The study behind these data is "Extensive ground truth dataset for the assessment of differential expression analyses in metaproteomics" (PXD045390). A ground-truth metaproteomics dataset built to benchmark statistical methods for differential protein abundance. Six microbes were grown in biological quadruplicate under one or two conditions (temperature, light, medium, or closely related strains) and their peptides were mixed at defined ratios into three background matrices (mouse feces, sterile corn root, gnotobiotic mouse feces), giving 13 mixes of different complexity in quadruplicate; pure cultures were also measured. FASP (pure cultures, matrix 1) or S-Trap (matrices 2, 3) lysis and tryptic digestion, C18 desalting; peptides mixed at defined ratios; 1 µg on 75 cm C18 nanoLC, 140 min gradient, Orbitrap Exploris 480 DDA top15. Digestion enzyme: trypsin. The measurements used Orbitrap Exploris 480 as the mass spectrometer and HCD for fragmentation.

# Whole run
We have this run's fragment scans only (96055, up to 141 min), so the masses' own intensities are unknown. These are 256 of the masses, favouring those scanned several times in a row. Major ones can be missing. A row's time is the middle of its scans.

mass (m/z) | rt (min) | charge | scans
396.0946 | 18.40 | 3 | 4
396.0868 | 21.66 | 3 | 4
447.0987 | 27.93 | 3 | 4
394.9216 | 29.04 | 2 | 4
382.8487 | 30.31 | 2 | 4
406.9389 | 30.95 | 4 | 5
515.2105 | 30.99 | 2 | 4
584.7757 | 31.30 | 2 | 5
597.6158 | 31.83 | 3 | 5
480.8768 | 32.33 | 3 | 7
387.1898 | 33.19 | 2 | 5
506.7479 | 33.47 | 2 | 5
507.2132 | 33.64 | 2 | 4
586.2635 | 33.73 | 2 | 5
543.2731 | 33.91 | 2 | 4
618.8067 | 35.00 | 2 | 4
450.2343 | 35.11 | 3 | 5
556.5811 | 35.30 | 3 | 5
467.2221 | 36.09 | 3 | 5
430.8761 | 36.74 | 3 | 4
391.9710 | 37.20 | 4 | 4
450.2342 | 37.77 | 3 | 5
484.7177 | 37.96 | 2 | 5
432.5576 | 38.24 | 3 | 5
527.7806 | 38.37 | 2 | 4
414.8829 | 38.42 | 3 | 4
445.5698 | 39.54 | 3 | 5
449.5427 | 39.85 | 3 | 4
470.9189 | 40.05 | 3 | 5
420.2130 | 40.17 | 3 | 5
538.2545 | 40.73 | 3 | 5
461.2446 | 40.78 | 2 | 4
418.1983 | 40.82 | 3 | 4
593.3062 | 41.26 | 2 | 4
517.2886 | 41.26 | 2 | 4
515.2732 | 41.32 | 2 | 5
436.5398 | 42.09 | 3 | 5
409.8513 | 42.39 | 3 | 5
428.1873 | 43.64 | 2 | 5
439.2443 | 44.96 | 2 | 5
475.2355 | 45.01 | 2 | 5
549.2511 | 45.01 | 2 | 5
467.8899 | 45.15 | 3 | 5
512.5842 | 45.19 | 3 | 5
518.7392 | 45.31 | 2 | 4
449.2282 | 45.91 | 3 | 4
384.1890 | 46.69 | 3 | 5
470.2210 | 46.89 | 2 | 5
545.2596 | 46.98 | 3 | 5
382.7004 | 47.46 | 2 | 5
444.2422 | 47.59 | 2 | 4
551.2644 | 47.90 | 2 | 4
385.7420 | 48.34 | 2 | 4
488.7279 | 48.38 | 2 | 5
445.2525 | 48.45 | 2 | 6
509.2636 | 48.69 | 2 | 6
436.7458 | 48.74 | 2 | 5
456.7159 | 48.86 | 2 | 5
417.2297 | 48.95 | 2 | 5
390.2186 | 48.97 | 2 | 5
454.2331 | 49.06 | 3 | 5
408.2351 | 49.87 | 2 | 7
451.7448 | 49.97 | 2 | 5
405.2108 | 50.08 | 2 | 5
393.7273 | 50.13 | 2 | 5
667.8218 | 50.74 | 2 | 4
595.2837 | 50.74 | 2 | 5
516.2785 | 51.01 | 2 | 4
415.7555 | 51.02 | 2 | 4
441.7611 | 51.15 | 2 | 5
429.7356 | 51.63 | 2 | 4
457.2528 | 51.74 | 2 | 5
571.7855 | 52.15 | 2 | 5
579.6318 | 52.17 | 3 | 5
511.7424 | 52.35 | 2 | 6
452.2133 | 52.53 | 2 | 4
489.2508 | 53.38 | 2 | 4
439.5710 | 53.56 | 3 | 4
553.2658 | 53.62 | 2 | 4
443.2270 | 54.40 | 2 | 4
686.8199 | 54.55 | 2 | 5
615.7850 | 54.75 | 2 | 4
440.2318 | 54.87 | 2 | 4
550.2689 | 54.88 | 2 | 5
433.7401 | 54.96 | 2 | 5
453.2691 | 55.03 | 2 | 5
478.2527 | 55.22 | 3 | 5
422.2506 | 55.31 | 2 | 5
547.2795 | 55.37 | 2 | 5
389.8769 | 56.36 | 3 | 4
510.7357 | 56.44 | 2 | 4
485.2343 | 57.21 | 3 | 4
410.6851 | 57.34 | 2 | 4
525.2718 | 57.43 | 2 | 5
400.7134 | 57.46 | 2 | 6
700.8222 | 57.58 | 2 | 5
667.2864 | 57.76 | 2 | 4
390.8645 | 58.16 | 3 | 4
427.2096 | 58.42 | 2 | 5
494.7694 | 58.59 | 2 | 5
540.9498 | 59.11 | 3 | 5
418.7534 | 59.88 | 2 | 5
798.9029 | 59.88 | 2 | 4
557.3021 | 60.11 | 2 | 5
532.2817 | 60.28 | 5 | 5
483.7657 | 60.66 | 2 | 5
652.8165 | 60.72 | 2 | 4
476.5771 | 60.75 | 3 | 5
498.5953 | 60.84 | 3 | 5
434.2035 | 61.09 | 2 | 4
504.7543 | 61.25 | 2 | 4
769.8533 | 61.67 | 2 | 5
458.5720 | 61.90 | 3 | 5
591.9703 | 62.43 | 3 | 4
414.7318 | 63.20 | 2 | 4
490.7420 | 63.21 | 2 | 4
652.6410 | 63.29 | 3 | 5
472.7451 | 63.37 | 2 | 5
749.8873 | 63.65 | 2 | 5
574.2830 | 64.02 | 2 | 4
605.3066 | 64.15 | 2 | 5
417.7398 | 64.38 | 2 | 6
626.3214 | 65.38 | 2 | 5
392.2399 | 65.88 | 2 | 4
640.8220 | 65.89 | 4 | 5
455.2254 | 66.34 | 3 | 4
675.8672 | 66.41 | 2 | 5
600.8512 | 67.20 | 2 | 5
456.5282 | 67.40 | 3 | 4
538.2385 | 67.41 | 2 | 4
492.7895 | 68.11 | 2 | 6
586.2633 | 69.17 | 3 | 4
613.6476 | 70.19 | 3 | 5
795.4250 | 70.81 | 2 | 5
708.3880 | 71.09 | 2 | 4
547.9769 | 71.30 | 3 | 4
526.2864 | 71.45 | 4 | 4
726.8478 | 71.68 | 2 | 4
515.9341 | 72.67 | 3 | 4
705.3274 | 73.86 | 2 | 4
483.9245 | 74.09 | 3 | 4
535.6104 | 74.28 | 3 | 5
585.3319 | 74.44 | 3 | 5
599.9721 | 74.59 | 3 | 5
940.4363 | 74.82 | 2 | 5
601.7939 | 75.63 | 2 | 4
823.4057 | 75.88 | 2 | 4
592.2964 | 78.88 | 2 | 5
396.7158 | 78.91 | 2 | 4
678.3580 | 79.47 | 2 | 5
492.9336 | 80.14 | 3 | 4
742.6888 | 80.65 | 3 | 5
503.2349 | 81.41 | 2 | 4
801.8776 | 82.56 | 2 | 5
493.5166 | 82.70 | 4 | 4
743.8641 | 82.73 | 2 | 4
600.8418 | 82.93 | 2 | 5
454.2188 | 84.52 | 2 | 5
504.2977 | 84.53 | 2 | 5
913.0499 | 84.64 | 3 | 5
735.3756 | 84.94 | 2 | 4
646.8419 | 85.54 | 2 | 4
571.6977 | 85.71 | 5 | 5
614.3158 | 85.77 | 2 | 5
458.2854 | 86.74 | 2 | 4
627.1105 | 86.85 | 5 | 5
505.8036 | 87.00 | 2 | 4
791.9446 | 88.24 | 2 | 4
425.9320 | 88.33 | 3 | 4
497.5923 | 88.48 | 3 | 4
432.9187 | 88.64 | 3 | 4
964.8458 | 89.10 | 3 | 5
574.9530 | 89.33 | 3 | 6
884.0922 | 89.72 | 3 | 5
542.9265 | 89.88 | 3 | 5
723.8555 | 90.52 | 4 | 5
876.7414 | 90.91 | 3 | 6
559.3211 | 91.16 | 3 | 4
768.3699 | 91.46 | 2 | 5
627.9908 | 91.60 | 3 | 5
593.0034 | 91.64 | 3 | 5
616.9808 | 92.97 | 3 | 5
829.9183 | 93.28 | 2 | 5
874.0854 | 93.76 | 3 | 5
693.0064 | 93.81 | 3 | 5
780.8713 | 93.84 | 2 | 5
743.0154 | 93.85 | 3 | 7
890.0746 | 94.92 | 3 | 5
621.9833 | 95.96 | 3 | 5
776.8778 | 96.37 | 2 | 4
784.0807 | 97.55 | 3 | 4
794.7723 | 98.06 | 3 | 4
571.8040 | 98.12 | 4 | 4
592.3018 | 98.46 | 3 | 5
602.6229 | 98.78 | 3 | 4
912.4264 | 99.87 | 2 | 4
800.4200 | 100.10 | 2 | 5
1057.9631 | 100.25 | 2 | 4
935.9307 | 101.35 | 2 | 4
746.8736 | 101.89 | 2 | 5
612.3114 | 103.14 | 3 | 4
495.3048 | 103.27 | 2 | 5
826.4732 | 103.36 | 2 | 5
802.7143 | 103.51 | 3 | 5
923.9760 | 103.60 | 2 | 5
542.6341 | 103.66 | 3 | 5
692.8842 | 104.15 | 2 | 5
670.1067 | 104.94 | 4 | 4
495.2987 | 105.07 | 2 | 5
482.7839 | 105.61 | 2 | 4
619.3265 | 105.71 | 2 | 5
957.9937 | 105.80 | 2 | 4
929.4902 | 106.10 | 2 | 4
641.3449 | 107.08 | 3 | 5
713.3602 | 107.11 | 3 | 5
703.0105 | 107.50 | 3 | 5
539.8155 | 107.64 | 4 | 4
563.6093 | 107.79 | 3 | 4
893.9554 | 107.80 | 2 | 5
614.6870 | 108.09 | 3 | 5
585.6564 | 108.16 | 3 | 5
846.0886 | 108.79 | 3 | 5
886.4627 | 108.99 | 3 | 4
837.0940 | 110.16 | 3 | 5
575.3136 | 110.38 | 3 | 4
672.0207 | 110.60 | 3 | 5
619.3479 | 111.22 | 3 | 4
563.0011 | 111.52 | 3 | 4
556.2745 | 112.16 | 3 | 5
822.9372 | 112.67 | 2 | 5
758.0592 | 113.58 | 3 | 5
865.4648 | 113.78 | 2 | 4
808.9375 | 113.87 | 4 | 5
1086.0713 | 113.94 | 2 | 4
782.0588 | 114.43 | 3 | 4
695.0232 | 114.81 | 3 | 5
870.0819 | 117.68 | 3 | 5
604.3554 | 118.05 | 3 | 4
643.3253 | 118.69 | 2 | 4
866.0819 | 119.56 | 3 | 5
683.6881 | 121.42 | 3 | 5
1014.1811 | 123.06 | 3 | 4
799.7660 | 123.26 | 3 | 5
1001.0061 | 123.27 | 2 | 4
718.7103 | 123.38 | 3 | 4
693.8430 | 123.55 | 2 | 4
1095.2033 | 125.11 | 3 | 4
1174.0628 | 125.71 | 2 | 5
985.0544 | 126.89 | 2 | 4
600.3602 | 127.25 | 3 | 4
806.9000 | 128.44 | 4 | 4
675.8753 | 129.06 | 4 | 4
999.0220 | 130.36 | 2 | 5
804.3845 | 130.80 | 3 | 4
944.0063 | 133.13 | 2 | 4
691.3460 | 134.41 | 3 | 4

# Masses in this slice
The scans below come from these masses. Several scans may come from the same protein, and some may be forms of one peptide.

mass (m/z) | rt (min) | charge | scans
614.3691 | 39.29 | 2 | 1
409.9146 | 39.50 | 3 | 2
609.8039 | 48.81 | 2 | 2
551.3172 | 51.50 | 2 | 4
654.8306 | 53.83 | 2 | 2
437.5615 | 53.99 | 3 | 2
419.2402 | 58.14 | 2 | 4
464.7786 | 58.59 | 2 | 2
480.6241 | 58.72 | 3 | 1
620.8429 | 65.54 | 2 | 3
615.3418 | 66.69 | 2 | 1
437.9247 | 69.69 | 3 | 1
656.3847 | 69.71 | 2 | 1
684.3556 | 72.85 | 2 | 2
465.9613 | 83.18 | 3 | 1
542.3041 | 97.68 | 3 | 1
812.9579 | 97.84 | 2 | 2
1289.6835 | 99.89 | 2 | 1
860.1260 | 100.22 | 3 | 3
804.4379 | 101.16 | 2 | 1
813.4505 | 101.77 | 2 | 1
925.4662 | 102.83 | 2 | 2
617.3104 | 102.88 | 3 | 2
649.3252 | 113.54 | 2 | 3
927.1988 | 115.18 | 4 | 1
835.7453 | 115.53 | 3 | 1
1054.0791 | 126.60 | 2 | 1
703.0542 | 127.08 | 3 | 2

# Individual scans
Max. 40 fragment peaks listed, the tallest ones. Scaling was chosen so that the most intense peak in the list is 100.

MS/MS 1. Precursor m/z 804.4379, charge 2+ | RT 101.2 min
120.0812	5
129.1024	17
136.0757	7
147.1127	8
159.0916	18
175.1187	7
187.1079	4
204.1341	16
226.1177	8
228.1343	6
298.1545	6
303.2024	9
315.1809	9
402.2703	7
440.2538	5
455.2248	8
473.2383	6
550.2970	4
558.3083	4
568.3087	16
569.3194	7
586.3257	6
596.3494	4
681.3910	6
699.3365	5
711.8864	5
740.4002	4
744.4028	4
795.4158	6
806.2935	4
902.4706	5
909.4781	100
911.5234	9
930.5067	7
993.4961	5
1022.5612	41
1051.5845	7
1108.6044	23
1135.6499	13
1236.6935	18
First choice: GSVQTIIPLGEN(-nh3)GALR
Reliability: very weak
Not ruled out: none close
Source protein: Carboxy-terminal processing protease (ctpA, Q1MA65, Rhizobium johnstonii), if the peptide is right
Peaks accounted for: 175.1187 -> y1; 187.1079 -> internal SV; 226.1177 -> b3-H2O; 228.1343 -> internal VQ; 455.2248 -> b5-H2O; 473.2383 -> b5; 568.3087 -> b6-H2O; 586.3257 -> b6; 681.3910 -> b7-H2O; 699.3365 -> y7; 909.4781 -> y9; 1022.5612 -> y10; 1135.6499 -> y11; 1236.6935 -> y12

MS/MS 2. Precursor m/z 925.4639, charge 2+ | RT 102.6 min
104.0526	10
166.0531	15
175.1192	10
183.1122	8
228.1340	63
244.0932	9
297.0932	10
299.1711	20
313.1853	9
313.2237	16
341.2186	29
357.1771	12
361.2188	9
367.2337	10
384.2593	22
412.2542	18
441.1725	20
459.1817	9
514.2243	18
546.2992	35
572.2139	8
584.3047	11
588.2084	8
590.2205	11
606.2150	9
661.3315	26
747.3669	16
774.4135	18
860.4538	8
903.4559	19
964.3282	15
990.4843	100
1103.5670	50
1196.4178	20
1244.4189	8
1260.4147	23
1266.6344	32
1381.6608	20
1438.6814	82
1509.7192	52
First choice: AGVLAGDYISEIDGQSVR
Reliability: very strong
Not ruled out: none close
Source protein: Carboxy-terminal processing protease (ctpA, Q1MA65, Rhizobium johnstonii)
Peaks accounted for: 175.1192 -> y1; 228.1340 -> b3; 244.0932 -> internal AGD; 313.2237 -> a4; 341.2186 -> b4; 357.1771 -> internal LAGD; 361.2188 -> y3; 384.2593 -> a5; 412.2542 -> b5; 546.2992 -> y5; 584.3047 -> b7; 661.3315 -> y6; 747.3669 -> b8; 774.4135 -> y7; 860.4538 -> b9; 903.4559 -> y8; 990.4843 -> y9; 1103.5670 -> y10; 1266.6344 -> y11; 1381.6608 -> y12; 1438.6814 -> y13; 1509.7192 -> y14

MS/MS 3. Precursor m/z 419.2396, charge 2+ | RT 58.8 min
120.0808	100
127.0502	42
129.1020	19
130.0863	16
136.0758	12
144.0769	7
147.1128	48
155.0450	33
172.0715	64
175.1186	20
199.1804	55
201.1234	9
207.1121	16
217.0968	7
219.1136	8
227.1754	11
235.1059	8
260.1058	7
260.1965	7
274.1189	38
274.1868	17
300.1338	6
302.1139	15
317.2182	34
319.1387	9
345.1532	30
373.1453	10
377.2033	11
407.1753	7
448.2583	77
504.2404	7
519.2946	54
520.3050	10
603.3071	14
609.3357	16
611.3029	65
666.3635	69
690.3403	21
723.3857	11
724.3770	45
First choice: IISFTEK
Reliability: strong
Not ruled out: none close
Source protein: Carboxy-terminal processing protease (ctpA, Q1MA65, Rhizobium johnstonii)
Peaks accounted for: 120.0808 -> imm F; 129.1020 -> y1-H2O; 130.0863 -> y1-NH3; 147.1128 -> y1; 199.1804 -> a2; 227.1754 -> b2; 377.2033 -> y3; 611.3029 -> y5
Looks chimeric with: GNFAMGIK, 2+, precursor 419.22. Ions: 172.0715 -> b2; 260.1965 -> y2; 317.2182 -> y3; 319.1387 -> b3; 448.2583 -> y4; 519.2946 -> y5; 666.3635 -> y6

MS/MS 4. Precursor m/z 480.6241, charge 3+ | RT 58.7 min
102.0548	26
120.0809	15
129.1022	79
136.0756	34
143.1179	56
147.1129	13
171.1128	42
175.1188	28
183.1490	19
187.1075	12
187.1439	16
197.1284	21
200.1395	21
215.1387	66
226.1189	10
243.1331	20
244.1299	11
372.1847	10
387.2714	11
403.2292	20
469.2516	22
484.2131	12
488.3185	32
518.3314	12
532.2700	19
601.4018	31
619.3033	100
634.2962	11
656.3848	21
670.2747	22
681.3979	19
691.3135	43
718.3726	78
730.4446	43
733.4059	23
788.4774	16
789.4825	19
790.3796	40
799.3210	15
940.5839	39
First choice: KGADKPIELTIVR
Reliability: very strong
Not ruled out: none close
Source protein: Carboxy-terminal processing protease (ctpA, Q1MA65, Rhizobium johnstonii)
Peaks accounted for: 102.0548 -> imm E; 120.0809 -> b3-H2O++; 175.1188 -> y1; 372.1847 -> b4; 387.2714 -> y3; 488.3185 -> y4; 601.4018 -> y5; 656.3848 -> y12++; 730.4446 -> y6; 940.5839 -> y8

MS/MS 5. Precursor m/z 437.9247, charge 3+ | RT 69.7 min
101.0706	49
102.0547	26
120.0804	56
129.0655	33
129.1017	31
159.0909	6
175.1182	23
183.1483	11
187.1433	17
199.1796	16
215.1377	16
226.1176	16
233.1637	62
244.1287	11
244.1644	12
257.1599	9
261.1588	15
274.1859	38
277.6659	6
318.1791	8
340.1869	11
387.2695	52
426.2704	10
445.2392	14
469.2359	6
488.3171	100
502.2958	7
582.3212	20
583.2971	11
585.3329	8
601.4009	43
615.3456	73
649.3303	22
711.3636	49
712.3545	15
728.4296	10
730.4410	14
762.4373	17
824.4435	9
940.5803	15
Compared with scan 4, the neutral mass is about 128.10 Da lighter. Recurring here: that scan's y1, y3, y4, y5, y6 and y8.
First choice: GADKPIELTIVR
Reliability: very strong
Not ruled out: none close
Source protein: Carboxy-terminal processing protease (ctpA, Q1MA65, Rhizobium johnstonii)
Peaks accounted for: 101.0706 -> a2; 102.0547 -> imm E; 129.0655 -> b2; 175.1182 -> y1; 187.1433 -> internal LT-CO; 215.1377 -> internal LT; 226.1176 -> b5-H2O++; 244.1287 -> internal DK; 257.1599 -> y2-NH3; 274.1859 -> y2; 340.1869 -> internal PIE; 387.2695 -> y3; 469.2359 -> b5; 488.3171 -> y4; 582.3212 -> b6; 601.4009 -> y5; 711.3636 -> b7; 730.4410 -> y6; 824.4435 -> b8; 940.5803 -> y8
Looks chimeric with: FLGIGGSPK, 2+, precursor 438.25. Ions: 244.1644 -> y2; 261.1588 -> b2; 318.1791 -> b3; 445.2392 -> y5; 615.3456 -> y7; 728.4296 -> y8

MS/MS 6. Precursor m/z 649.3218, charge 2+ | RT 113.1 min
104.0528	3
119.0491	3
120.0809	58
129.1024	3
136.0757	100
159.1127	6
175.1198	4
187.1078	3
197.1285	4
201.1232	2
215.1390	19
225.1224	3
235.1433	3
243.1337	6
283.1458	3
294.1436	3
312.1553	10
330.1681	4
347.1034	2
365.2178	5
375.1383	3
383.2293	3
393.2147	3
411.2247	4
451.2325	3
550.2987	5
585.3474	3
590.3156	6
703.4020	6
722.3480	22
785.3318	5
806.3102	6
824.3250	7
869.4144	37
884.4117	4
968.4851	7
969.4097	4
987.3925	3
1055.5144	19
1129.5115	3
First choice: ELSVFGDVFER
Reliability: very strong
Not ruled out: none close
Source protein: Carboxy-terminal processing protease (ctpA, Q1MA65, Rhizobium johnstonii)
Peaks accounted for: 120.0809 -> imm F; 159.1127 -> internal SV-CO; 175.1198 -> y1; 187.1078 -> internal SV; 201.1232 -> internal LS; 215.1390 -> a2; 225.1224 -> b2-H2O; 243.1337 -> b2; 312.1553 -> b3-H2O; 330.1681 -> b3; 411.2247 -> b4-H2O; 451.2325 -> y3; 550.2987 -> y4; 722.3480 -> y6; 869.4144 -> y7; 968.4851 -> y8; 1055.5144 -> y9

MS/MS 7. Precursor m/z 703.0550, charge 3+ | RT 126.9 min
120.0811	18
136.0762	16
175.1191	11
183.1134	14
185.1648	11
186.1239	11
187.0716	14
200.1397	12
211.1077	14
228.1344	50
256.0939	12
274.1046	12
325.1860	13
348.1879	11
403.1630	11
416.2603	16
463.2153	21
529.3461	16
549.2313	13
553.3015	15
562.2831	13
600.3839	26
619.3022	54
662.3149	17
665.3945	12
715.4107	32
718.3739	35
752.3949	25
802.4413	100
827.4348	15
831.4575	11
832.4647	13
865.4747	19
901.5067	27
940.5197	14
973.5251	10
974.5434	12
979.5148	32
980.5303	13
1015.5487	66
First choice: LNPGGLLDQAINVSDALLQR
Reliability: very strong
Not ruled out: none close
Source protein: Carboxy-terminal processing protease (ctpA, Q1MA65, Rhizobium johnstonii)
Peaks accounted for: 175.1191 -> y1; 187.0716 -> internal DA; 200.1397 -> a2; 211.1077 -> b2-NH3; 228.1344 -> b2; 256.0939 -> internal SDA-H2O; 274.1046 -> internal SDA; 325.1860 -> b3; 416.2603 -> y3; 529.3461 -> y4; 553.3015 -> internal PGGLLD; 600.3839 -> y5; 665.3945 -> b7; 715.4107 -> y6; 802.4413 -> y7; 901.5067 -> y8; 940.5197 -> y18++; 979.5148 -> b10; 1015.5487 -> y9

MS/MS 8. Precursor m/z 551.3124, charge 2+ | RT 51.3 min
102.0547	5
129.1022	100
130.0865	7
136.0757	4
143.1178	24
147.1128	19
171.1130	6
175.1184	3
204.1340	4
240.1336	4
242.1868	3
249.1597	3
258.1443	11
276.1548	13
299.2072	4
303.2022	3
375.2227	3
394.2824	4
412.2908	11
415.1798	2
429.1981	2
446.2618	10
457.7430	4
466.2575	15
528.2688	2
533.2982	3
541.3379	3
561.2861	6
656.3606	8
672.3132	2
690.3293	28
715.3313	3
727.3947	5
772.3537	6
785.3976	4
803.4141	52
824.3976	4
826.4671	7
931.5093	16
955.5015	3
First choice: GLKLEDAVEK
Reliability: very strong
Not ruled out: none close
Source protein: Carboxy-terminal processing protease (ctpA, Q1MA65, Rhizobium johnstonii)
Peaks accounted for: 102.0547 -> imm E; 129.1022 -> y1-H2O; 130.0865 -> y1-NH3; 143.1178 -> a2; 147.1128 -> y1; 171.1130 -> b2; 242.1868 -> internal LK; 258.1443 -> y2-H2O; 276.1548 -> y2; 299.2072 -> b3; 375.2227 -> y3; 394.2824 -> b4-H2O; 412.2908 -> b4; 415.1798 -> internal EDAV; 429.1981 -> internal LEDA; 446.2618 -> y4; 457.7430 -> y8-NH3++; 466.2575 -> y8++; 541.3379 -> b5; 561.2861 -> y5; 656.3606 -> b6; 672.3132 -> y6-H2O; 690.3293 -> y6; 727.3947 -> b7; 785.3976 -> y7-H2O; 803.4141 -> y7; 826.4671 -> b8; 931.5093 -> y8; 955.5015 -> b9

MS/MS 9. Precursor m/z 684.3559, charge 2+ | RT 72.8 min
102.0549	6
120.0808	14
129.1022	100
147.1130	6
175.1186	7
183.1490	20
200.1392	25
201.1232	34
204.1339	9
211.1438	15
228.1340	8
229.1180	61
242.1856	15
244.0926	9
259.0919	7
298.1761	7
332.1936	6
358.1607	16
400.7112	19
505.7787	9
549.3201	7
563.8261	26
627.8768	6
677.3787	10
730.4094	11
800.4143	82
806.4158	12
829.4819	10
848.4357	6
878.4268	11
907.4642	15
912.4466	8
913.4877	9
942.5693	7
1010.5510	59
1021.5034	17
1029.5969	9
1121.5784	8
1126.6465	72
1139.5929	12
First choice: VEEPLPEELQGK
Reliability: very strong
Not ruled out: none close
Source protein: Carboxy-terminal processing protease (ctpA, Q1MA65, Rhizobium johnstonii)
Peaks accounted for: 102.0549 -> imm E; 129.1022 -> y1-H2O; 147.1130 -> y1; 183.1490 -> internal PL-CO; 201.1232 -> a2; 204.1339 -> y2; 211.1438 -> internal PL; 229.1180 -> b2; 259.0919 -> internal EE; 332.1936 -> y3; 358.1607 -> b3; 400.7112 -> y7++; 505.7787 -> y9++; 800.4143 -> y7; 1010.5510 -> y9; 1121.5784 -> y10-H2O; 1139.5929 -> y10
Looks chimeric with: IKPSLVLDVAGQK, 2+, precursor 684.41. Ions: 242.1856 -> b2; 730.4094 -> y7; 829.4819 -> y8; 1029.5969 -> y10; 1126.6465 -> y11

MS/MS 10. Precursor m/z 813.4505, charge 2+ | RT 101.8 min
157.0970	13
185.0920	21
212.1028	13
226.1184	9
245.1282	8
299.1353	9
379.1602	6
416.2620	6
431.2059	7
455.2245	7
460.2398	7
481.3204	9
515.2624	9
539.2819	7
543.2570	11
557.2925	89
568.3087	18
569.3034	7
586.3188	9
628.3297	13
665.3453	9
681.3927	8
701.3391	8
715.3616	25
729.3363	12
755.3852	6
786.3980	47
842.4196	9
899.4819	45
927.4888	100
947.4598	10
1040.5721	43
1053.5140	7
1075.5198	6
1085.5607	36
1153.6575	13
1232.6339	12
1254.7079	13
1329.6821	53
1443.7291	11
First choice: GSVQTIIPLGEN(deam)GALR
Reliability: moderate
Not ruled out: none close
Source protein: Carboxy-terminal processing protease (ctpA, Q1MA65, Rhizobium johnstonii), if the peptide is right
Peaks accounted for: 226.1184 -> b3-H2O; 416.2620 -> y4; 455.2245 -> b5-H2O; 568.3087 -> b6-H2O; 586.3188 -> b6; 681.3927 -> b7-H2O; 927.4888 -> y9; 1040.5721 -> y10; 1153.6575 -> y11; 1254.7079 -> y12

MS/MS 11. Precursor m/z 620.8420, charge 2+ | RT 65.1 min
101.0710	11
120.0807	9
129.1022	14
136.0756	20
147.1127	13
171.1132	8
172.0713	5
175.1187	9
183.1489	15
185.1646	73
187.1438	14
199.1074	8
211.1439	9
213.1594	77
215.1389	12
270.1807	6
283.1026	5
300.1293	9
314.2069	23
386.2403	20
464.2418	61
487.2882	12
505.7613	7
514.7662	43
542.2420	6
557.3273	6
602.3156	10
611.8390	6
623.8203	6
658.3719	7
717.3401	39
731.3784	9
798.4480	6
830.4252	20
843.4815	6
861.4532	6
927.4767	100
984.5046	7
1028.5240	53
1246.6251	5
First choice: VITPIDDTPAAK
Reliability: very strong
Not ruled out: none close
Source protein: Carboxy-terminal processing protease (ctpA, Q1MA65, Rhizobium johnstonii)
Peaks accounted for: 129.1022 -> y1-H2O; 147.1127 -> y1; 171.1132 -> internal TP-CO; 183.1489 -> internal PI-CO; 185.1646 -> a2; 187.1438 -> internal IT-CO; 199.1074 -> internal TP; 211.1439 -> internal PI; 213.1594 -> b2; 215.1389 -> internal IT; 314.2069 -> b3; 386.2403 -> y4; 464.2418 -> y9++; 487.2882 -> y5; 505.7613 -> y10-H2O++; 514.7662 -> y10++; 542.2420 -> internal PIDDT; 602.3156 -> y6; 611.8390 -> parent-H2O++; 717.3401 -> y7; 830.4252 -> y8; 927.4767 -> y9; 1028.5240 -> y10

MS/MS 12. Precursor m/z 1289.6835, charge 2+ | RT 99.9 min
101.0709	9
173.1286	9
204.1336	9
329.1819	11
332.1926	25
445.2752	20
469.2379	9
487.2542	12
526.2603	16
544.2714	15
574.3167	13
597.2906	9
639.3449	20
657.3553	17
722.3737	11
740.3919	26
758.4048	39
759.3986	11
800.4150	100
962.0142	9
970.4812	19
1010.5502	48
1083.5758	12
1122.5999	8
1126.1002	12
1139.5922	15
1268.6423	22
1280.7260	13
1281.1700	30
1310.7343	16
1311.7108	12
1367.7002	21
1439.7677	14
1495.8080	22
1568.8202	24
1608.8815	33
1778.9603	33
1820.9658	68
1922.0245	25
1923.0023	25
Compared with scan 9, the neutral mass is about 1210.66 Da heavier. The peaks in common include that scan's y2, y3, y7, y9 and y10. Shifted by that mass: that scan's b2 to 1439.7677 (b14 here), b3 to 1568.8202 (b15 here).
First choice: SIQGTGITPDIKVEEPLPEELQGK
Reliability: very strong
Not ruled out: none close
Source protein: Carboxy-terminal processing protease (ctpA, Q1MA65, Rhizobium johnstonii)
Peaks accounted for: 101.0709 -> imm Q; 173.1286 -> a2; 204.1336 -> y2; 329.1819 -> b3; 332.1926 -> y3; 445.2752 -> y4; 469.2379 -> b5-H2O; 487.2542 -> b5; 526.2603 -> b6-H2O; 544.2714 -> b6; 574.3167 -> y5; 597.2906 -> internal PEELQ; 639.3449 -> b7-H2O; 657.3553 -> b7; 740.3919 -> b8-H2O; 758.4048 -> b8; 800.4150 -> y7; 970.4812 -> b10; 1010.5502 -> y9; 1083.5758 -> b11; 1139.5922 -> y10; 1268.6423 -> y11; 1281.1700 -> parent-NH3++; 1310.7343 -> b13; 1367.7002 -> y12; 1439.7677 -> b14; 1495.8080 -> y13; 1568.8202 -> b15; 1608.8815 -> y14; 1778.9603 -> b17; 1820.9658 -> y16; 1922.0245 -> y17

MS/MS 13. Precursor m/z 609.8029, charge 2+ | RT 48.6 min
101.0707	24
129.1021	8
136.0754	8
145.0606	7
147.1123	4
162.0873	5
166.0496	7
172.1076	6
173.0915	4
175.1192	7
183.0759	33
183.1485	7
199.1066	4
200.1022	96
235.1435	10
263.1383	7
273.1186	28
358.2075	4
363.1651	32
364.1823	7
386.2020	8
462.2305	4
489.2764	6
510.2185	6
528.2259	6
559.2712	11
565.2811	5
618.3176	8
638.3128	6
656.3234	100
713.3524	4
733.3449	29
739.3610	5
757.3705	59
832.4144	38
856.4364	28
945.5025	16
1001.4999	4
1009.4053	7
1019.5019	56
First choice: AQYVTPPAEDK
Reliability: very strong
Not ruled out: none close
Source protein: Carboxy-terminal processing protease (ctpA, Q1MA65, Rhizobium johnstonii)
Peaks accounted for: 101.0707 -> imm Q; 129.1021 -> y1-H2O; 136.0754 -> imm Y; 147.1123 -> y1; 172.1076 -> a2; 183.0759 -> b2-NH3; 199.1066 -> internal TP; 200.1022 -> b2; 235.1435 -> internal YV-CO; 263.1383 -> internal YV; 363.1651 -> b3; 462.2305 -> b4; 510.2185 -> internal PPAED; 559.2712 -> y5; 565.2811 -> y10-H2O++; 638.3128 -> y6-H2O; 656.3234 -> y6; 739.3610 -> y7-H2O; 757.3705 -> y7; 856.4364 -> y8; 1001.4999 -> y9-H2O; 1019.5019 -> y9
Looks chimeric with: SGQIVDEAATAR, 2+, precursor 609.31. Ions: 145.0606 -> b2; 175.1192 -> y1; 273.1186 -> b3; 386.2020 -> b4; 489.2764 -> y5; 618.3176 -> y6; 733.3449 -> y7; 832.4144 -> y8; 945.5025 -> y9

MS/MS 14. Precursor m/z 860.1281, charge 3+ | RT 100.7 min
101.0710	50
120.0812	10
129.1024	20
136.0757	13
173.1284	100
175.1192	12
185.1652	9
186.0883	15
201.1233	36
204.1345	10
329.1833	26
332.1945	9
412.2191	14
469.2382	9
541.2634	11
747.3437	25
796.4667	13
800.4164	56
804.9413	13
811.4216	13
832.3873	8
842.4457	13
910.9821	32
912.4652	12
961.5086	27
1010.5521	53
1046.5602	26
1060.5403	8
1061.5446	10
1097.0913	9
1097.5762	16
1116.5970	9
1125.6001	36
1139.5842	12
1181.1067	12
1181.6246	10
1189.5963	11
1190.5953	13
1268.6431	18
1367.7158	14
Same neutral mass as scan 12, at another charge. Shared peaks include that scan's b3, y2, y3, y7, y9, y10, y11 and y12.
First choice: SIQGTGITPDIKVEEPLPEELQGK
Reliability: very strong
Not ruled out: none close
Source protein: Carboxy-terminal processing protease (ctpA, Q1MA65, Rhizobium johnstonii)
Peaks accounted for: 101.0710 -> imm Q; 129.1024 -> y1-H2O; 173.1284 -> a2; 186.0883 -> internal QG; 201.1233 -> b2; 204.1345 -> y2; 329.1833 -> b3; 332.1945 -> y3; 469.2382 -> b5-H2O; 800.4164 -> y7; 804.9413 -> y14++; 910.9821 -> y16++; 961.5086 -> y17++; 1010.5521 -> y9; 1046.5602 -> y19++; 1097.0913 -> y20++; 1116.5970 -> y21-H2O++; 1125.6001 -> y21++; 1139.5842 -> y10; 1181.1067 -> y22-NH3++; 1268.6431 -> y11; 1367.7158 -> y12

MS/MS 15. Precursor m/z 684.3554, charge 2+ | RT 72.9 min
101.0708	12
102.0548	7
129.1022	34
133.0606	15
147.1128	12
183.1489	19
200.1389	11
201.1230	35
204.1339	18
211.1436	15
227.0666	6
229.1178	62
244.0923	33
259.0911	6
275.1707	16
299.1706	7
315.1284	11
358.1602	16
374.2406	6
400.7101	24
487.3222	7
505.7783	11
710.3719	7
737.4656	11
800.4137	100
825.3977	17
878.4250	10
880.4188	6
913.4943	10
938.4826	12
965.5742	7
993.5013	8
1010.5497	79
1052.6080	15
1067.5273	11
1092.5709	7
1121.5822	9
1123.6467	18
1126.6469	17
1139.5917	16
Same precursor as scan 9 and at about the same time. Recurring here: scan 9's b3, y1, y2, y7, y7++, y9, y9++ and y10.
First choice: VEEPLPEELQGK
Reliability: very strong
Not ruled out: none close
Source protein: Carboxy-terminal processing protease (ctpA, Q1MA65, Rhizobium johnstonii)
Peaks accounted for: 101.0708 -> imm Q; 102.0548 -> imm E; 129.1022 -> y1-H2O; 147.1128 -> y1; 183.1489 -> internal PL-CO; 201.1230 -> a2; 204.1339 -> y2; 211.1436 -> internal PL; 229.1178 -> b2; 259.0911 -> internal EE; 358.1602 -> b3; 400.7101 -> y7++; 505.7783 -> y9++; 800.4137 -> y7; 913.4943 -> y8; 1010.5497 -> y9; 1121.5822 -> y10-H2O; 1139.5917 -> y10
Looks chimeric with: LGQEIDGETYLK, 2+, precursor 683.35. Ions: 299.1706 -> b3; 710.3719 -> y6; 825.3977 -> y7; 938.4826 -> y8; 1067.5273 -> y9

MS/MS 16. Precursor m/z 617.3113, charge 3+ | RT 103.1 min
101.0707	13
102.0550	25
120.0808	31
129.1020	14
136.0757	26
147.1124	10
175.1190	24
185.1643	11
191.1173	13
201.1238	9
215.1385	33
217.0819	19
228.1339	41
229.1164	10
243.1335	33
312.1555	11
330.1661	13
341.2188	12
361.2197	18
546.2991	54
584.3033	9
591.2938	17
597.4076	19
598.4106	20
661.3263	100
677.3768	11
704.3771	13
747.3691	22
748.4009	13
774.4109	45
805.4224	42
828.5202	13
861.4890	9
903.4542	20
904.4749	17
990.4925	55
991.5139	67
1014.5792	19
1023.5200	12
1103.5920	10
The same neutral mass as scan 2, in a different charge state and at about the same time. Shared peaks include scan 2's b8, y1, y3, y5, y6, y7, y8 and y9.
First choice: AGVLAGDYISEIDGQSVR
Reliability: very strong
Not ruled out: none close
Source protein: Carboxy-terminal processing protease (ctpA, Q1MA65, Rhizobium johnstonii)
Peaks accounted for: 101.0707 -> a2; 102.0550 -> imm E; 136.0757 -> imm Y; 175.1190 -> y1; 201.1238 -> internal IS; 215.1385 -> internal EI-CO; 217.0819 -> internal SE; 228.1339 -> b3; 229.1164 -> internal ID; 243.1335 -> internal EI; 312.1555 -> internal ISE-H2O; 330.1661 -> internal ISE; 341.2188 -> b4; 361.2197 -> y3; 546.2991 -> y5; 584.3033 -> b7; 661.3263 -> y6; 747.3691 -> b8; 774.4109 -> y7; 903.4542 -> y8; 990.4925 -> y9

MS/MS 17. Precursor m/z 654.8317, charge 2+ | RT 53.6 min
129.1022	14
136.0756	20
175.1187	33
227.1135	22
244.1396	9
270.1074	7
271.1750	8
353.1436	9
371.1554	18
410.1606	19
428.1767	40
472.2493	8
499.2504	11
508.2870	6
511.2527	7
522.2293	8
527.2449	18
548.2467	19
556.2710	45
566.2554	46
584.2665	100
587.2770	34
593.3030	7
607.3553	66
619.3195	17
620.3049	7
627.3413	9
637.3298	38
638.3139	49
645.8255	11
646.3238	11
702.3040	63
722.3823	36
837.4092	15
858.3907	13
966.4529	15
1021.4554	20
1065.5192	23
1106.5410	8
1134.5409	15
First choice: SRVEDDVGYLR
Reliability: very strong
Not ruled out: none close
Source protein: Carboxy-terminal processing protease (ctpA, Q1MA65, Rhizobium johnstonii)
Peaks accounted for: 136.0756 -> imm Y; 175.1187 -> y1; 227.1135 -> b2-NH3; 244.1396 -> b2; 271.1750 -> y2-NH3; 472.2493 -> b4; 508.2870 -> y4; 587.2770 -> b5; 607.3553 -> y5; 645.8255 -> parent-H2O++; 646.3238 -> parent-H2O++ isotope; 702.3040 -> b6; 722.3823 -> y6; 837.4092 -> y7; 858.3907 -> b8; 966.4529 -> y8; 1021.4554 -> b9; 1065.5192 -> y9; 1106.5410 -> a10; 1134.5409 -> b10

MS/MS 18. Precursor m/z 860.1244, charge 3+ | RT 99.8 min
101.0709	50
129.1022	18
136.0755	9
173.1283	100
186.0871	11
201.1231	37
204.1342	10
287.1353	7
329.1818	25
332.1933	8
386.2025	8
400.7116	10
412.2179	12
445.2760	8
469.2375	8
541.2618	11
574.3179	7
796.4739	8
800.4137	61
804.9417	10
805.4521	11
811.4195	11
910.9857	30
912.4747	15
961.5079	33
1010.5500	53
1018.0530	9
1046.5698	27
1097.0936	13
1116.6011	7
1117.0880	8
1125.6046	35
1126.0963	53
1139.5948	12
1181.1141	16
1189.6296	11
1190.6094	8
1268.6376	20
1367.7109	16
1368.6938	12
Same neutral mass as scan 12, in a different charge state and at about the same time. Recurring here: scan 12's y3, y4, y5, y7, y9, y10, y11 and y12.
First choice: SIQGTGITPDIKVEEPLPEELQGK
Reliability: very strong
Not ruled out: none close
Source protein: Carboxy-terminal processing protease (ctpA, Q1MA65, Rhizobium johnstonii)
Peaks accounted for: 101.0709 -> imm Q; 129.1022 -> y1-H2O; 173.1283 -> a2; 186.0871 -> internal QG; 201.1231 -> b2; 204.1342 -> y2; 287.1353 -> internal QGT; 329.1818 -> b3; 332.1933 -> y3; 386.2025 -> b4; 400.7116 -> y7++; 445.2760 -> y4; 469.2375 -> b5-H2O; 574.3179 -> y5; 800.4137 -> y7; 804.9417 -> y14++; 910.9857 -> y16++; 961.5079 -> y17++; 1010.5500 -> y9; 1018.0530 -> y18++; 1046.5698 -> y19++; 1097.0936 -> y20++; 1116.6011 -> y21-H2O++; 1117.0880 -> y21-NH3++; 1125.6046 -> y21++; 1126.0963 -> y21++ isotope; 1139.5948 -> y10; 1181.1141 -> y22-NH3++; 1189.6296 -> y22++; 1268.6376 -> y11; 1367.7109 -> y12

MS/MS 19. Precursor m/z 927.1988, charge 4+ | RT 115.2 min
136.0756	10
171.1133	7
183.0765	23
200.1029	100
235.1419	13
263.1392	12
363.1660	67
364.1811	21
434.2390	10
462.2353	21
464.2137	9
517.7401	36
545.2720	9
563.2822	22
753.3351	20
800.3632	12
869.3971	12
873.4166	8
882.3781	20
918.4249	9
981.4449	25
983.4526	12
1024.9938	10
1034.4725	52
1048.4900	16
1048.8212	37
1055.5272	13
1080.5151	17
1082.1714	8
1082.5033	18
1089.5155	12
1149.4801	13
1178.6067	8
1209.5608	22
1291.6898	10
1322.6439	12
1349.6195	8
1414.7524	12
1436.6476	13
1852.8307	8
Compared with scan 13, this peptide measures about 2487.17 Da heavier. Shared peaks include scan 13's b2, b3 and b4.
First choice: AQYVTPPAEDKLIENAIN(deam)GMLSSLDPHSSYMNAK
Reliability: strong
Not ruled out: none close
Source protein: Carboxy-terminal processing protease (ctpA, Q1MA65, Rhizobium johnstonii)
Peaks accounted for: 136.0756 -> imm Y; 183.0765 -> b2-NH3; 200.1029 -> b2; 235.1419 -> internal YV-CO; 263.1392 -> internal YV; 363.1660 -> b3; 434.2390 -> a4; 462.2353 -> b4; 517.7401 -> y9++; 545.2720 -> b5-H2O; 563.2822 -> b5; 800.3632 -> y7; 869.3971 -> y16++; 983.4526 -> y18++; 1034.4725 -> y9; 1048.4900 -> y29+++; 1048.8212 -> y29+++ isotope; 1082.1714 -> y30+++; 1082.5033 -> y30+++ isotope; 1149.4801 -> y10; 1349.6195 -> y12; 1436.6476 -> y13; 1852.8307 -> y17

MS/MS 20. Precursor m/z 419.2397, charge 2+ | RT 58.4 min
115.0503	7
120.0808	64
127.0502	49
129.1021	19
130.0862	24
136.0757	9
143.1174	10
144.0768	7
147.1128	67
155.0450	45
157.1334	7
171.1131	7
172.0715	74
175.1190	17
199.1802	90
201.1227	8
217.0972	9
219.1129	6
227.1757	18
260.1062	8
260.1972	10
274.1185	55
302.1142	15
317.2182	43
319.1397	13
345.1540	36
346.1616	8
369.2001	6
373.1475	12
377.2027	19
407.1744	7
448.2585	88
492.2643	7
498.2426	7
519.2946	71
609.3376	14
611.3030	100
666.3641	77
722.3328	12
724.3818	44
The same precursor as scan 3 and at about the same time. Shared peaks include scan 3's b2, y1, y3 and y5.
First choice: IISFTEK
Reliability: strong
Not ruled out: none close
Source protein: Carboxy-terminal processing protease (ctpA, Q1MA65, Rhizobium johnstonii)
Peaks accounted for: 120.0808 -> imm F; 129.1021 -> y1-H2O; 130.0862 -> y1-NH3; 147.1128 -> y1; 199.1802 -> a2; 227.1757 -> b2; 377.2027 -> y3; 611.3030 -> y5; 724.3818 -> y6
Looks chimeric with: GNFAMGIK, 2+, precursor 419.22. Ions: 172.0715 -> b2; 260.1972 -> y2; 317.2182 -> y3; 319.1397 -> b3; 448.2585 -> y4; 519.2946 -> y5; 666.3641 -> y6

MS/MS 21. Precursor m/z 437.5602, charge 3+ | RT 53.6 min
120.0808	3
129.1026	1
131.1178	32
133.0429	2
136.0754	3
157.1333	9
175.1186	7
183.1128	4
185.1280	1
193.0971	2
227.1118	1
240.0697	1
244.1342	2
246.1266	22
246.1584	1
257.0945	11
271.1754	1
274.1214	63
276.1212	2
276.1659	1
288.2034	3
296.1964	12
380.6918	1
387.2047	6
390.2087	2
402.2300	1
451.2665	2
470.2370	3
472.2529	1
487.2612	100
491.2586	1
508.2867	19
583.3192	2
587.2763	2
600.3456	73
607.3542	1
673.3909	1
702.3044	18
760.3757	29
First choice: SRVEDDVGYLR via the M+2 peak
Reliability: strong
Not ruled out: none close
Source protein: Carboxy-terminal processing protease (ctpA, Q1MA65, Rhizobium johnstonii)
Peaks accounted for: 136.0754 -> imm Y; 175.1186 -> y1; 227.1118 -> b2-NH3; 271.1754 -> y2-NH3; 288.2034 -> y2; 451.2665 -> y3; 472.2529 -> b4; 491.2586 -> y4-NH3; 508.2867 -> y4; 587.2763 -> b5; 607.3542 -> y5; 702.3044 -> b6

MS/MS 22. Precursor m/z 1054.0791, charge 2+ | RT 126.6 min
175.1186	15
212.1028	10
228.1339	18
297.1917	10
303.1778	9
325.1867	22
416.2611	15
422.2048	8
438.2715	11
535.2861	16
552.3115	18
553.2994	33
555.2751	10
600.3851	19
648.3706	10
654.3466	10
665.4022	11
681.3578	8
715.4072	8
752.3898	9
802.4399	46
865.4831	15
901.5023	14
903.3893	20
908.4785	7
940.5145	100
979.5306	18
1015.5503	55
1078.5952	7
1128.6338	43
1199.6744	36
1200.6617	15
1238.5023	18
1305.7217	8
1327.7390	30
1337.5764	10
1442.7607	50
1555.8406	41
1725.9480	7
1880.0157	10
The same neutral mass as scan 7, in a different charge state and at about the same time. Recurring here: that scan's y1, y3, y5, y6, y7, y8, y9 and y18++.
First choice: LNPGGLLDQAINVSDALLQR
Reliability: very strong
Not ruled out: none close
Source protein: Carboxy-terminal processing protease (ctpA, Q1MA65, Rhizobium johnstonii)
Peaks accounted for: 175.1186 -> y1; 212.1028 -> internal NP; 228.1339 -> b2; 297.1917 -> a3; 303.1778 -> y2; 325.1867 -> b3; 416.2611 -> y3; 422.2048 -> b5-NH3; 438.2715 -> internal PGGLL; 535.2861 -> b6-NH3; 552.3115 -> b6; 553.2994 -> internal PGGLLD; 600.3851 -> y5; 648.3706 -> b7-NH3; 665.4022 -> b7; 715.4072 -> y6; 802.4399 -> y7; 901.5023 -> y8; 908.4785 -> b9; 940.5145 -> y18++; 979.5306 -> b10; 1015.5503 -> y9; 1128.6338 -> y10; 1199.6744 -> y11; 1305.7217 -> b13; 1327.7390 -> y12; 1442.7607 -> y13; 1555.8406 -> y14; 1725.9480 -> y16; 1880.0157 -> y18

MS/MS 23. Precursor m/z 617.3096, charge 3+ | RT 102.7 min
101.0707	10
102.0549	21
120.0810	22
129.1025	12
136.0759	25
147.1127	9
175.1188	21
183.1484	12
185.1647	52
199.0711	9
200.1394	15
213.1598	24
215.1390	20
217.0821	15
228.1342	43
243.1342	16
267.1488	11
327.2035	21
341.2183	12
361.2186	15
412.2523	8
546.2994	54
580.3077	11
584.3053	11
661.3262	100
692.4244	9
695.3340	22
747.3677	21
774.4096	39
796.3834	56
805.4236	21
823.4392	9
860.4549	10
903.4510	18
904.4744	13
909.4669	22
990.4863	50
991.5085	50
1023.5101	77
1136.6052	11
Same precursor as scan 16 and at about the same time. Shared peaks include that scan's b8, y1, y3, y5, y6, y7, y8 and y9.
First choice: AGVLAGDYISEIDGQSVR
Reliability: strong
Not ruled out: none close
Source protein: Carboxy-terminal processing protease (ctpA, Q1MA65, Rhizobium johnstonii)
Peaks accounted for: 101.0707 -> a2; 102.0549 -> imm E; 136.0759 -> imm Y; 175.1188 -> y1; 185.1647 -> internal VL-CO; 199.0711 -> internal SE-H2O; 200.1394 -> a3; 213.1598 -> internal VL; 215.1390 -> internal EI-CO; 217.0821 -> internal SE; 228.1342 -> b3; 243.1342 -> internal EI; 341.2183 -> b4; 361.2186 -> y3; 412.2523 -> b5; 546.2994 -> y5; 584.3053 -> b7; 661.3262 -> y6; 747.3677 -> b8; 774.4096 -> y7; 860.4549 -> b9; 903.4510 -> y8; 990.4863 -> y9

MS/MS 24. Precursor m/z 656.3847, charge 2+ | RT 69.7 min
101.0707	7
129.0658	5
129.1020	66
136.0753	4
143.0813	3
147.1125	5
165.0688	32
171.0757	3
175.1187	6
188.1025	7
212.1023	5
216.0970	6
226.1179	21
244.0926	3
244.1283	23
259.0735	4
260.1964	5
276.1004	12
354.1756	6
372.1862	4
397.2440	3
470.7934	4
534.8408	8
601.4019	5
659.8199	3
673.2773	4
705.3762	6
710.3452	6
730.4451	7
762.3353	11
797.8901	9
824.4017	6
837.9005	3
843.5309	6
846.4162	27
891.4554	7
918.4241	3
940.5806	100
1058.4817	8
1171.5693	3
The same neutral mass as scan 5, in a different charge state and at about the same time. The peaks in common include scan 5's b2, y1, y5, y6 and y8.
First choice: GADKPIELTIVR
Reliability: very strong
Not ruled out: none close
Source protein: Carboxy-terminal processing protease (ctpA, Q1MA65, Rhizobium johnstonii)
Peaks accounted for: 101.0707 -> a2; 129.0658 -> b2; 175.1187 -> y1; 216.0970 -> a3; 244.0926 -> b3; 354.1756 -> b4-H2O; 372.1862 -> b4; 470.7934 -> y8++; 534.8408 -> y9++; 601.4019 -> y5; 730.4451 -> y6; 843.5309 -> y7; 940.5806 -> y8

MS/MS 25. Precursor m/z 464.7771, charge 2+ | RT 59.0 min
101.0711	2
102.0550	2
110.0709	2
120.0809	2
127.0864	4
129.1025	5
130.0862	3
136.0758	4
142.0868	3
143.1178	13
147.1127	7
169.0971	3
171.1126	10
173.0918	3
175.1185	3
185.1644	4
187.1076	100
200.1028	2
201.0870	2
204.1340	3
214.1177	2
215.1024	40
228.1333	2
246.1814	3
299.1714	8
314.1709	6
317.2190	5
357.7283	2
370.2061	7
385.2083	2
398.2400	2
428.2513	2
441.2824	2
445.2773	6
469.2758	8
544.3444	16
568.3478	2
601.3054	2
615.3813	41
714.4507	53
First choice: DVVAVQAVK
Reliability: very strong
Not ruled out: none close
Source protein: Carboxy-terminal processing protease (ctpA, Q1MA65, Rhizobium johnstonii)
Peaks accounted for: 101.0711 -> imm Q; 129.1025 -> y1-H2O; 130.0862 -> y1-NH3; 143.1178 -> internal VA-CO; 147.1127 -> y1; 171.1126 -> internal VA; 187.1076 -> a2; 200.1028 -> internal QA; 215.1024 -> b2; 228.1333 -> internal VQ; 246.1814 -> y2; 299.1714 -> internal AVQ; 314.1709 -> b3; 317.2190 -> y3; 357.7283 -> y7++; 370.2061 -> internal AVQA; 385.2083 -> b4; 398.2400 -> internal VAVQ; 428.2513 -> y4-NH3; 445.2773 -> y4; 544.3444 -> y5; 615.3813 -> y6; 714.4507 -> y7

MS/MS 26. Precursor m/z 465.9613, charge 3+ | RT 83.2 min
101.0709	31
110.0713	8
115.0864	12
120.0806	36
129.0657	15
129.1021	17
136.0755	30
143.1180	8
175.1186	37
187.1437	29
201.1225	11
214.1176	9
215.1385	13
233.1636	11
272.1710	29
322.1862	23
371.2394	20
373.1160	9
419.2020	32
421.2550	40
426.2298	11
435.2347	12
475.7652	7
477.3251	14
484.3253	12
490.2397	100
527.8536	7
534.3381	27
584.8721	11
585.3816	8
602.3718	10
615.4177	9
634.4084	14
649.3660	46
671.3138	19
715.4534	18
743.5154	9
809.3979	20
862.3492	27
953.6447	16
First choice: GAVNTPIKLTLIR
Reliability: very strong
Not ruled out: none close
Source protein: Carboxy-terminal processing protease (ctpA, Q1MA65, Rhizobium johnstonii)
Peaks accounted for: 101.0709 -> a2; 129.0657 -> b2; 175.1186 -> y1; 477.3251 -> y8++; 484.3253 -> y4-H2O; 527.8536 -> y9++; 584.8721 -> y10++; 602.3718 -> b12-H2O++; 615.4177 -> y5; 634.4084 -> y11++; 743.5154 -> y6; 953.6447 -> y8
Looks chimeric with: RFDAPC(cam)DLVFR, 3+, precursor 465.90. Ions: 322.1862 -> y2; 419.2020 -> b3; 421.2550 -> y3; 490.2397 -> b4; 534.3381 -> y4; 649.3660 -> y5; 809.3979 -> y6; 862.3492 -> b7

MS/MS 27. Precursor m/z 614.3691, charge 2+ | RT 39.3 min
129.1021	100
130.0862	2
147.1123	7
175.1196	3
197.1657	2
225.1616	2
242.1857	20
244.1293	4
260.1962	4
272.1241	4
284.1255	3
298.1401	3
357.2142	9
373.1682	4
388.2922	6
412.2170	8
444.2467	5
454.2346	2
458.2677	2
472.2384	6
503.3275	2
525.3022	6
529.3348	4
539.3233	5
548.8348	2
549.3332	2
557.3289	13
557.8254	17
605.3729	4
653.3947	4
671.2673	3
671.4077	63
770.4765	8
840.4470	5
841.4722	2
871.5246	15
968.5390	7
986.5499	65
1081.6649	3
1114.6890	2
First choice: IKDTVPADKLK
Reliability: very strong
Not ruled out: none close
Source protein: Carboxy-terminal processing protease (ctpA, Q1MA65, Rhizobium johnstonii)
Peaks accounted for: 129.1021 -> y1-H2O; 130.0862 -> y1-NH3; 147.1123 -> y1; 225.1616 -> b2-NH3; 242.1857 -> b2; 244.1293 -> internal KD; 260.1962 -> y2; 284.1255 -> internal PAD; 357.2142 -> b3; 388.2922 -> y3; 412.2170 -> b8-NH3++; 444.2467 -> internal KDTV; 525.3022 -> internal PADKL; 529.3348 -> a5; 539.3233 -> b5-H2O; 557.3289 -> b5; 557.8254 -> y10++; 653.3947 -> y6-H2O; 671.4077 -> y6; 770.4765 -> y7; 840.4470 -> b8; 871.5246 -> y8; 968.5390 -> b9; 986.5499 -> y9

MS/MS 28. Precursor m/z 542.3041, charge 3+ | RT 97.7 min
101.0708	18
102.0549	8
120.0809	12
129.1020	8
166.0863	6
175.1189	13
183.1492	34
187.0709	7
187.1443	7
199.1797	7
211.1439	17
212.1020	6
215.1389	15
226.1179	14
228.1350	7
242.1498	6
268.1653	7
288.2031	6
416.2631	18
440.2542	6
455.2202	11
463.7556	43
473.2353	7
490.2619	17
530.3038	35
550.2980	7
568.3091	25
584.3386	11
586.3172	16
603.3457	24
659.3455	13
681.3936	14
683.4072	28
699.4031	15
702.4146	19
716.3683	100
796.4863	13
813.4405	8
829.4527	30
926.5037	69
First choice: GSVQTIIPLGENGALR
Reliability: very strong
Not ruled out: none close
Source protein: Carboxy-terminal processing protease (ctpA, Q1MA65, Rhizobium johnstonii)
Peaks accounted for: 101.0708 -> imm Q; 102.0549 -> imm E; 175.1189 -> y1; 183.1492 -> internal IP-CO; 187.0709 -> internal GE; 187.1443 -> internal TI-CO; 211.1439 -> internal IP; 215.1389 -> internal TI; 226.1179 -> b3-H2O; 228.1350 -> internal VQ; 242.1498 -> internal GAL; 268.1653 -> internal PLG; 288.2031 -> y2; 416.2631 -> y4; 455.2202 -> b5-H2O; 463.7556 -> y9++; 473.2353 -> b5; 530.3038 -> y5; 568.3091 -> b6-H2O; 586.3172 -> b6; 659.3455 -> y6; 681.3936 -> b7-H2O; 699.4031 -> b7; 716.3683 -> y7; 829.4527 -> y8; 926.5037 -> y9
Looks chimeric with: AGKVDLVLQVLSAQGK, 3+, precursor 542.66. Ions: 490.2619 -> y5; 584.3386 -> b6; 603.3457 -> y6; 683.4072 -> b7; 702.4146 -> y7

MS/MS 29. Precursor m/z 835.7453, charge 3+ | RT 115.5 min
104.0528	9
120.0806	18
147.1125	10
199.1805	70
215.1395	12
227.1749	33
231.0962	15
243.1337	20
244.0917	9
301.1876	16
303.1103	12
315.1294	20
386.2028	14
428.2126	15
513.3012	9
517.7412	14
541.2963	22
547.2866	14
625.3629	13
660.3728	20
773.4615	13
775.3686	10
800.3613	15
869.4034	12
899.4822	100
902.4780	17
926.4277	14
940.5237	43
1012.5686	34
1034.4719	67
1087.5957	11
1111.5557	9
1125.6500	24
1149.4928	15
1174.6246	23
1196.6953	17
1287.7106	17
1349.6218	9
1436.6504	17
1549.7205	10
Compared with scan 19, the neutral mass is about 1200.55 Da lighter. Shared peaks include that scan's y7, y9, y9++, y10, y12, y13 and y16++.
First choice: LIENAINGMLSSLDPHSSYMNAK
Reliability: very strong
Not ruled out: none close
Source protein: Carboxy-terminal processing protease (ctpA, Q1MA65, Rhizobium johnstonii)
Peaks accounted for: 104.0528 -> imm M; 147.1125 -> y1; 199.1805 -> a2; 227.1749 -> b2; 303.1103 -> internal NGM; 315.1294 -> internal ENA; 428.2126 -> internal IENA; 513.3012 -> a5; 517.7412 -> y9++; 541.2963 -> b5; 775.3686 -> y14++; 800.3613 -> y7; 869.4034 -> y16++; 926.4277 -> y17++; 1034.4719 -> y9; 1149.4928 -> y10; 1349.6218 -> y12; 1436.6504 -> y13; 1549.7205 -> y14
Looks chimeric with: LGFSAALLPSASAELPK, 2+, precursor 836.47. Ions: 547.2866 -> b6; 660.3728 -> b7; 899.4822 -> y9; 1012.5686 -> y10; 1125.6500 -> y11; 1196.6953 -> y12

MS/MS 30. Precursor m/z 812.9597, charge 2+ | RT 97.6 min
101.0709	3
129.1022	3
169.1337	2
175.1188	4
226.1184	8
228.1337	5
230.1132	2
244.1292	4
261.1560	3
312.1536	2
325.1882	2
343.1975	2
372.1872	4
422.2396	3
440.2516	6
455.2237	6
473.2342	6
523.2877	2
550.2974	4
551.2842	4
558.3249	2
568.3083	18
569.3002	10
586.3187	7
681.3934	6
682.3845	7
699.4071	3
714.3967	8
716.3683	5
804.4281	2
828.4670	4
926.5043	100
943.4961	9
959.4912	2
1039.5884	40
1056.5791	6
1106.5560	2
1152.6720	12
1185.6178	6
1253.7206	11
Same neutral mass as scan 28, in a different charge state and at about the same time. The peaks in common include that scan's b5, b6, b7, y1, y7 and y9.
First choice: GSVQTIIPLGENGALR
Reliability: strong
Not ruled out: none close
Source protein: Carboxy-terminal processing protease (ctpA, Q1MA65, Rhizobium johnstonii)
Peaks accounted for: 101.0709 -> imm Q; 175.1188 -> y1; 226.1184 -> b3-H2O; 228.1337 -> internal VQ; 230.1132 -> internal QT; 244.1292 -> b3; 325.1882 -> internal QTI-H2O; 343.1975 -> internal QTI; 372.1872 -> b4; 455.2237 -> b5-H2O; 473.2342 -> b5; 558.3249 -> a6; 568.3083 -> b6-H2O; 586.3187 -> b6; 681.3934 -> b7-H2O; 699.4071 -> b7; 716.3683 -> y7; 926.5043 -> y9; 1039.5884 -> y10; 1152.6720 -> y11; 1253.7206 -> y12

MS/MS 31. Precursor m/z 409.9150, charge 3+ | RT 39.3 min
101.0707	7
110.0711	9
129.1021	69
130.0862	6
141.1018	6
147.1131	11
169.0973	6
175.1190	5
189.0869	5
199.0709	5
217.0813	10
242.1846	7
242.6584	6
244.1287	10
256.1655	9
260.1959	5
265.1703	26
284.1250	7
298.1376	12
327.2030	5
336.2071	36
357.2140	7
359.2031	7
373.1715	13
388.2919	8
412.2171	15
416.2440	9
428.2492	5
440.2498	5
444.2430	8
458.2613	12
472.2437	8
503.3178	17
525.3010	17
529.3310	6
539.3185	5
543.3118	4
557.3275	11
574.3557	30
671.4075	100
The same neutral mass as scan 27, in a different charge state and at about the same time. Shared peaks include scan 27's b2, b3, b5, y1, y2, y3 and y6.
First choice: IKDTVPADKLK
Reliability: very strong
Not ruled out: none close
Source protein: Carboxy-terminal processing protease (ctpA, Q1MA65, Rhizobium johnstonii)
Peaks accounted for: 129.1021 -> y1-H2O; 130.0862 -> y1-NH3; 141.1018 -> internal PA-CO; 147.1131 -> y1; 169.0973 -> internal PA; 189.0869 -> internal DT-CO; 199.0709 -> internal DT-H2O; 217.0813 -> internal DT; 242.1846 -> b2; 244.1287 -> internal KD; 260.1959 -> y2; 284.1250 -> internal PAD; 327.2030 -> y6-H2O++; 336.2071 -> y6++; 357.2140 -> b3; 388.2919 -> y3; 412.2171 -> b8-NH3++; 428.2492 -> internal ADKL; 440.2498 -> b4-H2O; 444.2430 -> internal KDTV; 458.2613 -> b4; 503.3178 -> y4; 525.3010 -> internal PADKL; 529.3310 -> a5; 539.3185 -> b5-H2O; 557.3275 -> b5; 574.3557 -> y5; 671.4075 -> y6

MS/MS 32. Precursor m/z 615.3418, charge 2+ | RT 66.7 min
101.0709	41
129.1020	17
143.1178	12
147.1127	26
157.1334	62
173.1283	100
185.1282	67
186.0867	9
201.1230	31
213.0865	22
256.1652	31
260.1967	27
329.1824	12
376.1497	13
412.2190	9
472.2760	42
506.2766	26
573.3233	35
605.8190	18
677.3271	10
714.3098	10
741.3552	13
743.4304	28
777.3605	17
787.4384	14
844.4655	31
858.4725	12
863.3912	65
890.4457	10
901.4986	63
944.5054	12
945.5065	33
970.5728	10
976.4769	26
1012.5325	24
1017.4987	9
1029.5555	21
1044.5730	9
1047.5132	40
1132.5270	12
Compared with scan 12, this peptide measures about 1348.68 Da lighter. The peaks in common include scan 12's b3. Shifted by that mass: scan 12's y14 to 260.1967 (y2 here), y16 to 472.2760 (y4 here).
First choice: SIQGTGITPDIK
Reliability: very strong
Not ruled out: none close
Source protein: Carboxy-terminal processing protease (ctpA, Q1MA65, Rhizobium johnstonii)
Peaks accounted for: 101.0709 -> imm Q; 129.1020 -> y1-H2O; 147.1127 -> y1; 173.1283 -> a2; 186.0867 -> internal QG; 201.1230 -> b2; 213.0865 -> internal PD; 260.1967 -> y2; 329.1824 -> b3; 472.2760 -> y4; 506.2766 -> y10-H2O++; 573.3233 -> y5; 743.4304 -> y7; 901.4986 -> y9; 1012.5325 -> y10-NH3; 1029.5555 -> y10
Looks chimeric with: AIALGEDQGMVK, 2+, precursor 616.32. Ions: 185.1282 -> b2; 256.1652 -> b3; 677.3271 -> y6; 863.3912 -> y8; 976.4769 -> y9; 1047.5132 -> y10

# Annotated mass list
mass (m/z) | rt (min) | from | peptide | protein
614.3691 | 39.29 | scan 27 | IKDTVPADKLK | ctpA
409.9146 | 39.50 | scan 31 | IKDTVPADKLK | ctpA
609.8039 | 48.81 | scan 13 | AQYVTPPAEDK | ctpA
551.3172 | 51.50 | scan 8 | GLKLEDAVEK | ctpA
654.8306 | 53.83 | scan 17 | SRVEDDVGYLR | ctpA
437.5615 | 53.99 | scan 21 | SRVEDDVGYLR via the M+2 peak | ctpA
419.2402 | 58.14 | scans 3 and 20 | IISFTEK | ctpA
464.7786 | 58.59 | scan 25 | DVVAVQAVK | ctpA
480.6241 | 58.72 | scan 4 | KGADKPIELTIVR | ctpA
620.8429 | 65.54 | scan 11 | VITPIDDTPAAK | ctpA
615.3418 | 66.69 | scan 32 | SIQGTGITPDIK | ctpA
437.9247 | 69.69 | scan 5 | GADKPIELTIVR | ctpA
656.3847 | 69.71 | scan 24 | GADKPIELTIVR | ctpA
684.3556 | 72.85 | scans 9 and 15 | VEEPLPEELQGK | ctpA
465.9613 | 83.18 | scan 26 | GAVNTPIKLTLIR | ctpA
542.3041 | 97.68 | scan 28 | GSVQTIIPLGENGALR | ctpA
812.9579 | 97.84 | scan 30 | GSVQTIIPLGENGALR | ctpA
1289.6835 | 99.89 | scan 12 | SIQGTGITPDIKVEEPLPEELQGK | ctpA
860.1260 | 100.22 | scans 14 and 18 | SIQGTGITPDIKVEEPLPEELQGK | ctpA
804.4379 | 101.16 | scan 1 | GSVQTIIPLGEN(-nh3)GALR (only a guess) | ctpA, if the peptide is right
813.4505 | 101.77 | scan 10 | GSVQTIIPLGEN(deam)GALR (uncertain) | ctpA, if the peptide is right
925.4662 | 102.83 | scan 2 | AGVLAGDYISEIDGQSVR | ctpA
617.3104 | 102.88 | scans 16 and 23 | AGVLAGDYISEIDGQSVR | ctpA
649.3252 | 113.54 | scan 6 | ELSVFGDVFER | ctpA
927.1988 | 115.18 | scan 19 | AQYVTPPAEDKLIENAIN(deam)GMLSSLDPHSSYMNAK | ctpA
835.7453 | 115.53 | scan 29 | LIENAINGMLSSLDPHSSYMNAK | ctpA
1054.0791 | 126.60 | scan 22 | LNPGGLLDQAINVSDALLQR | ctpA
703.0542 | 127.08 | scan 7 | LNPGGLLDQAINVSDALLQR | ctpA

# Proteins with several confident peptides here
- Scans 2, 3, 4, 5, 6, 7, 8, 9, 11, 12, 13, 14, 15, 16, 17, 18, 19, 20, 21, 22, 23, 24, 25, 26, 27, 28, 29, 30, 31 and 32: 19 peptides of Carboxy-terminal processing protease (ctpA, Q1MA65, Rhizobium johnstonii). These scans cover residues 39-49, 52-85, 114-153, 156-208, 220-230, 238-257, 323-338 and 351-374 of its 440 residues. Scans 1 and 10 may belong here too.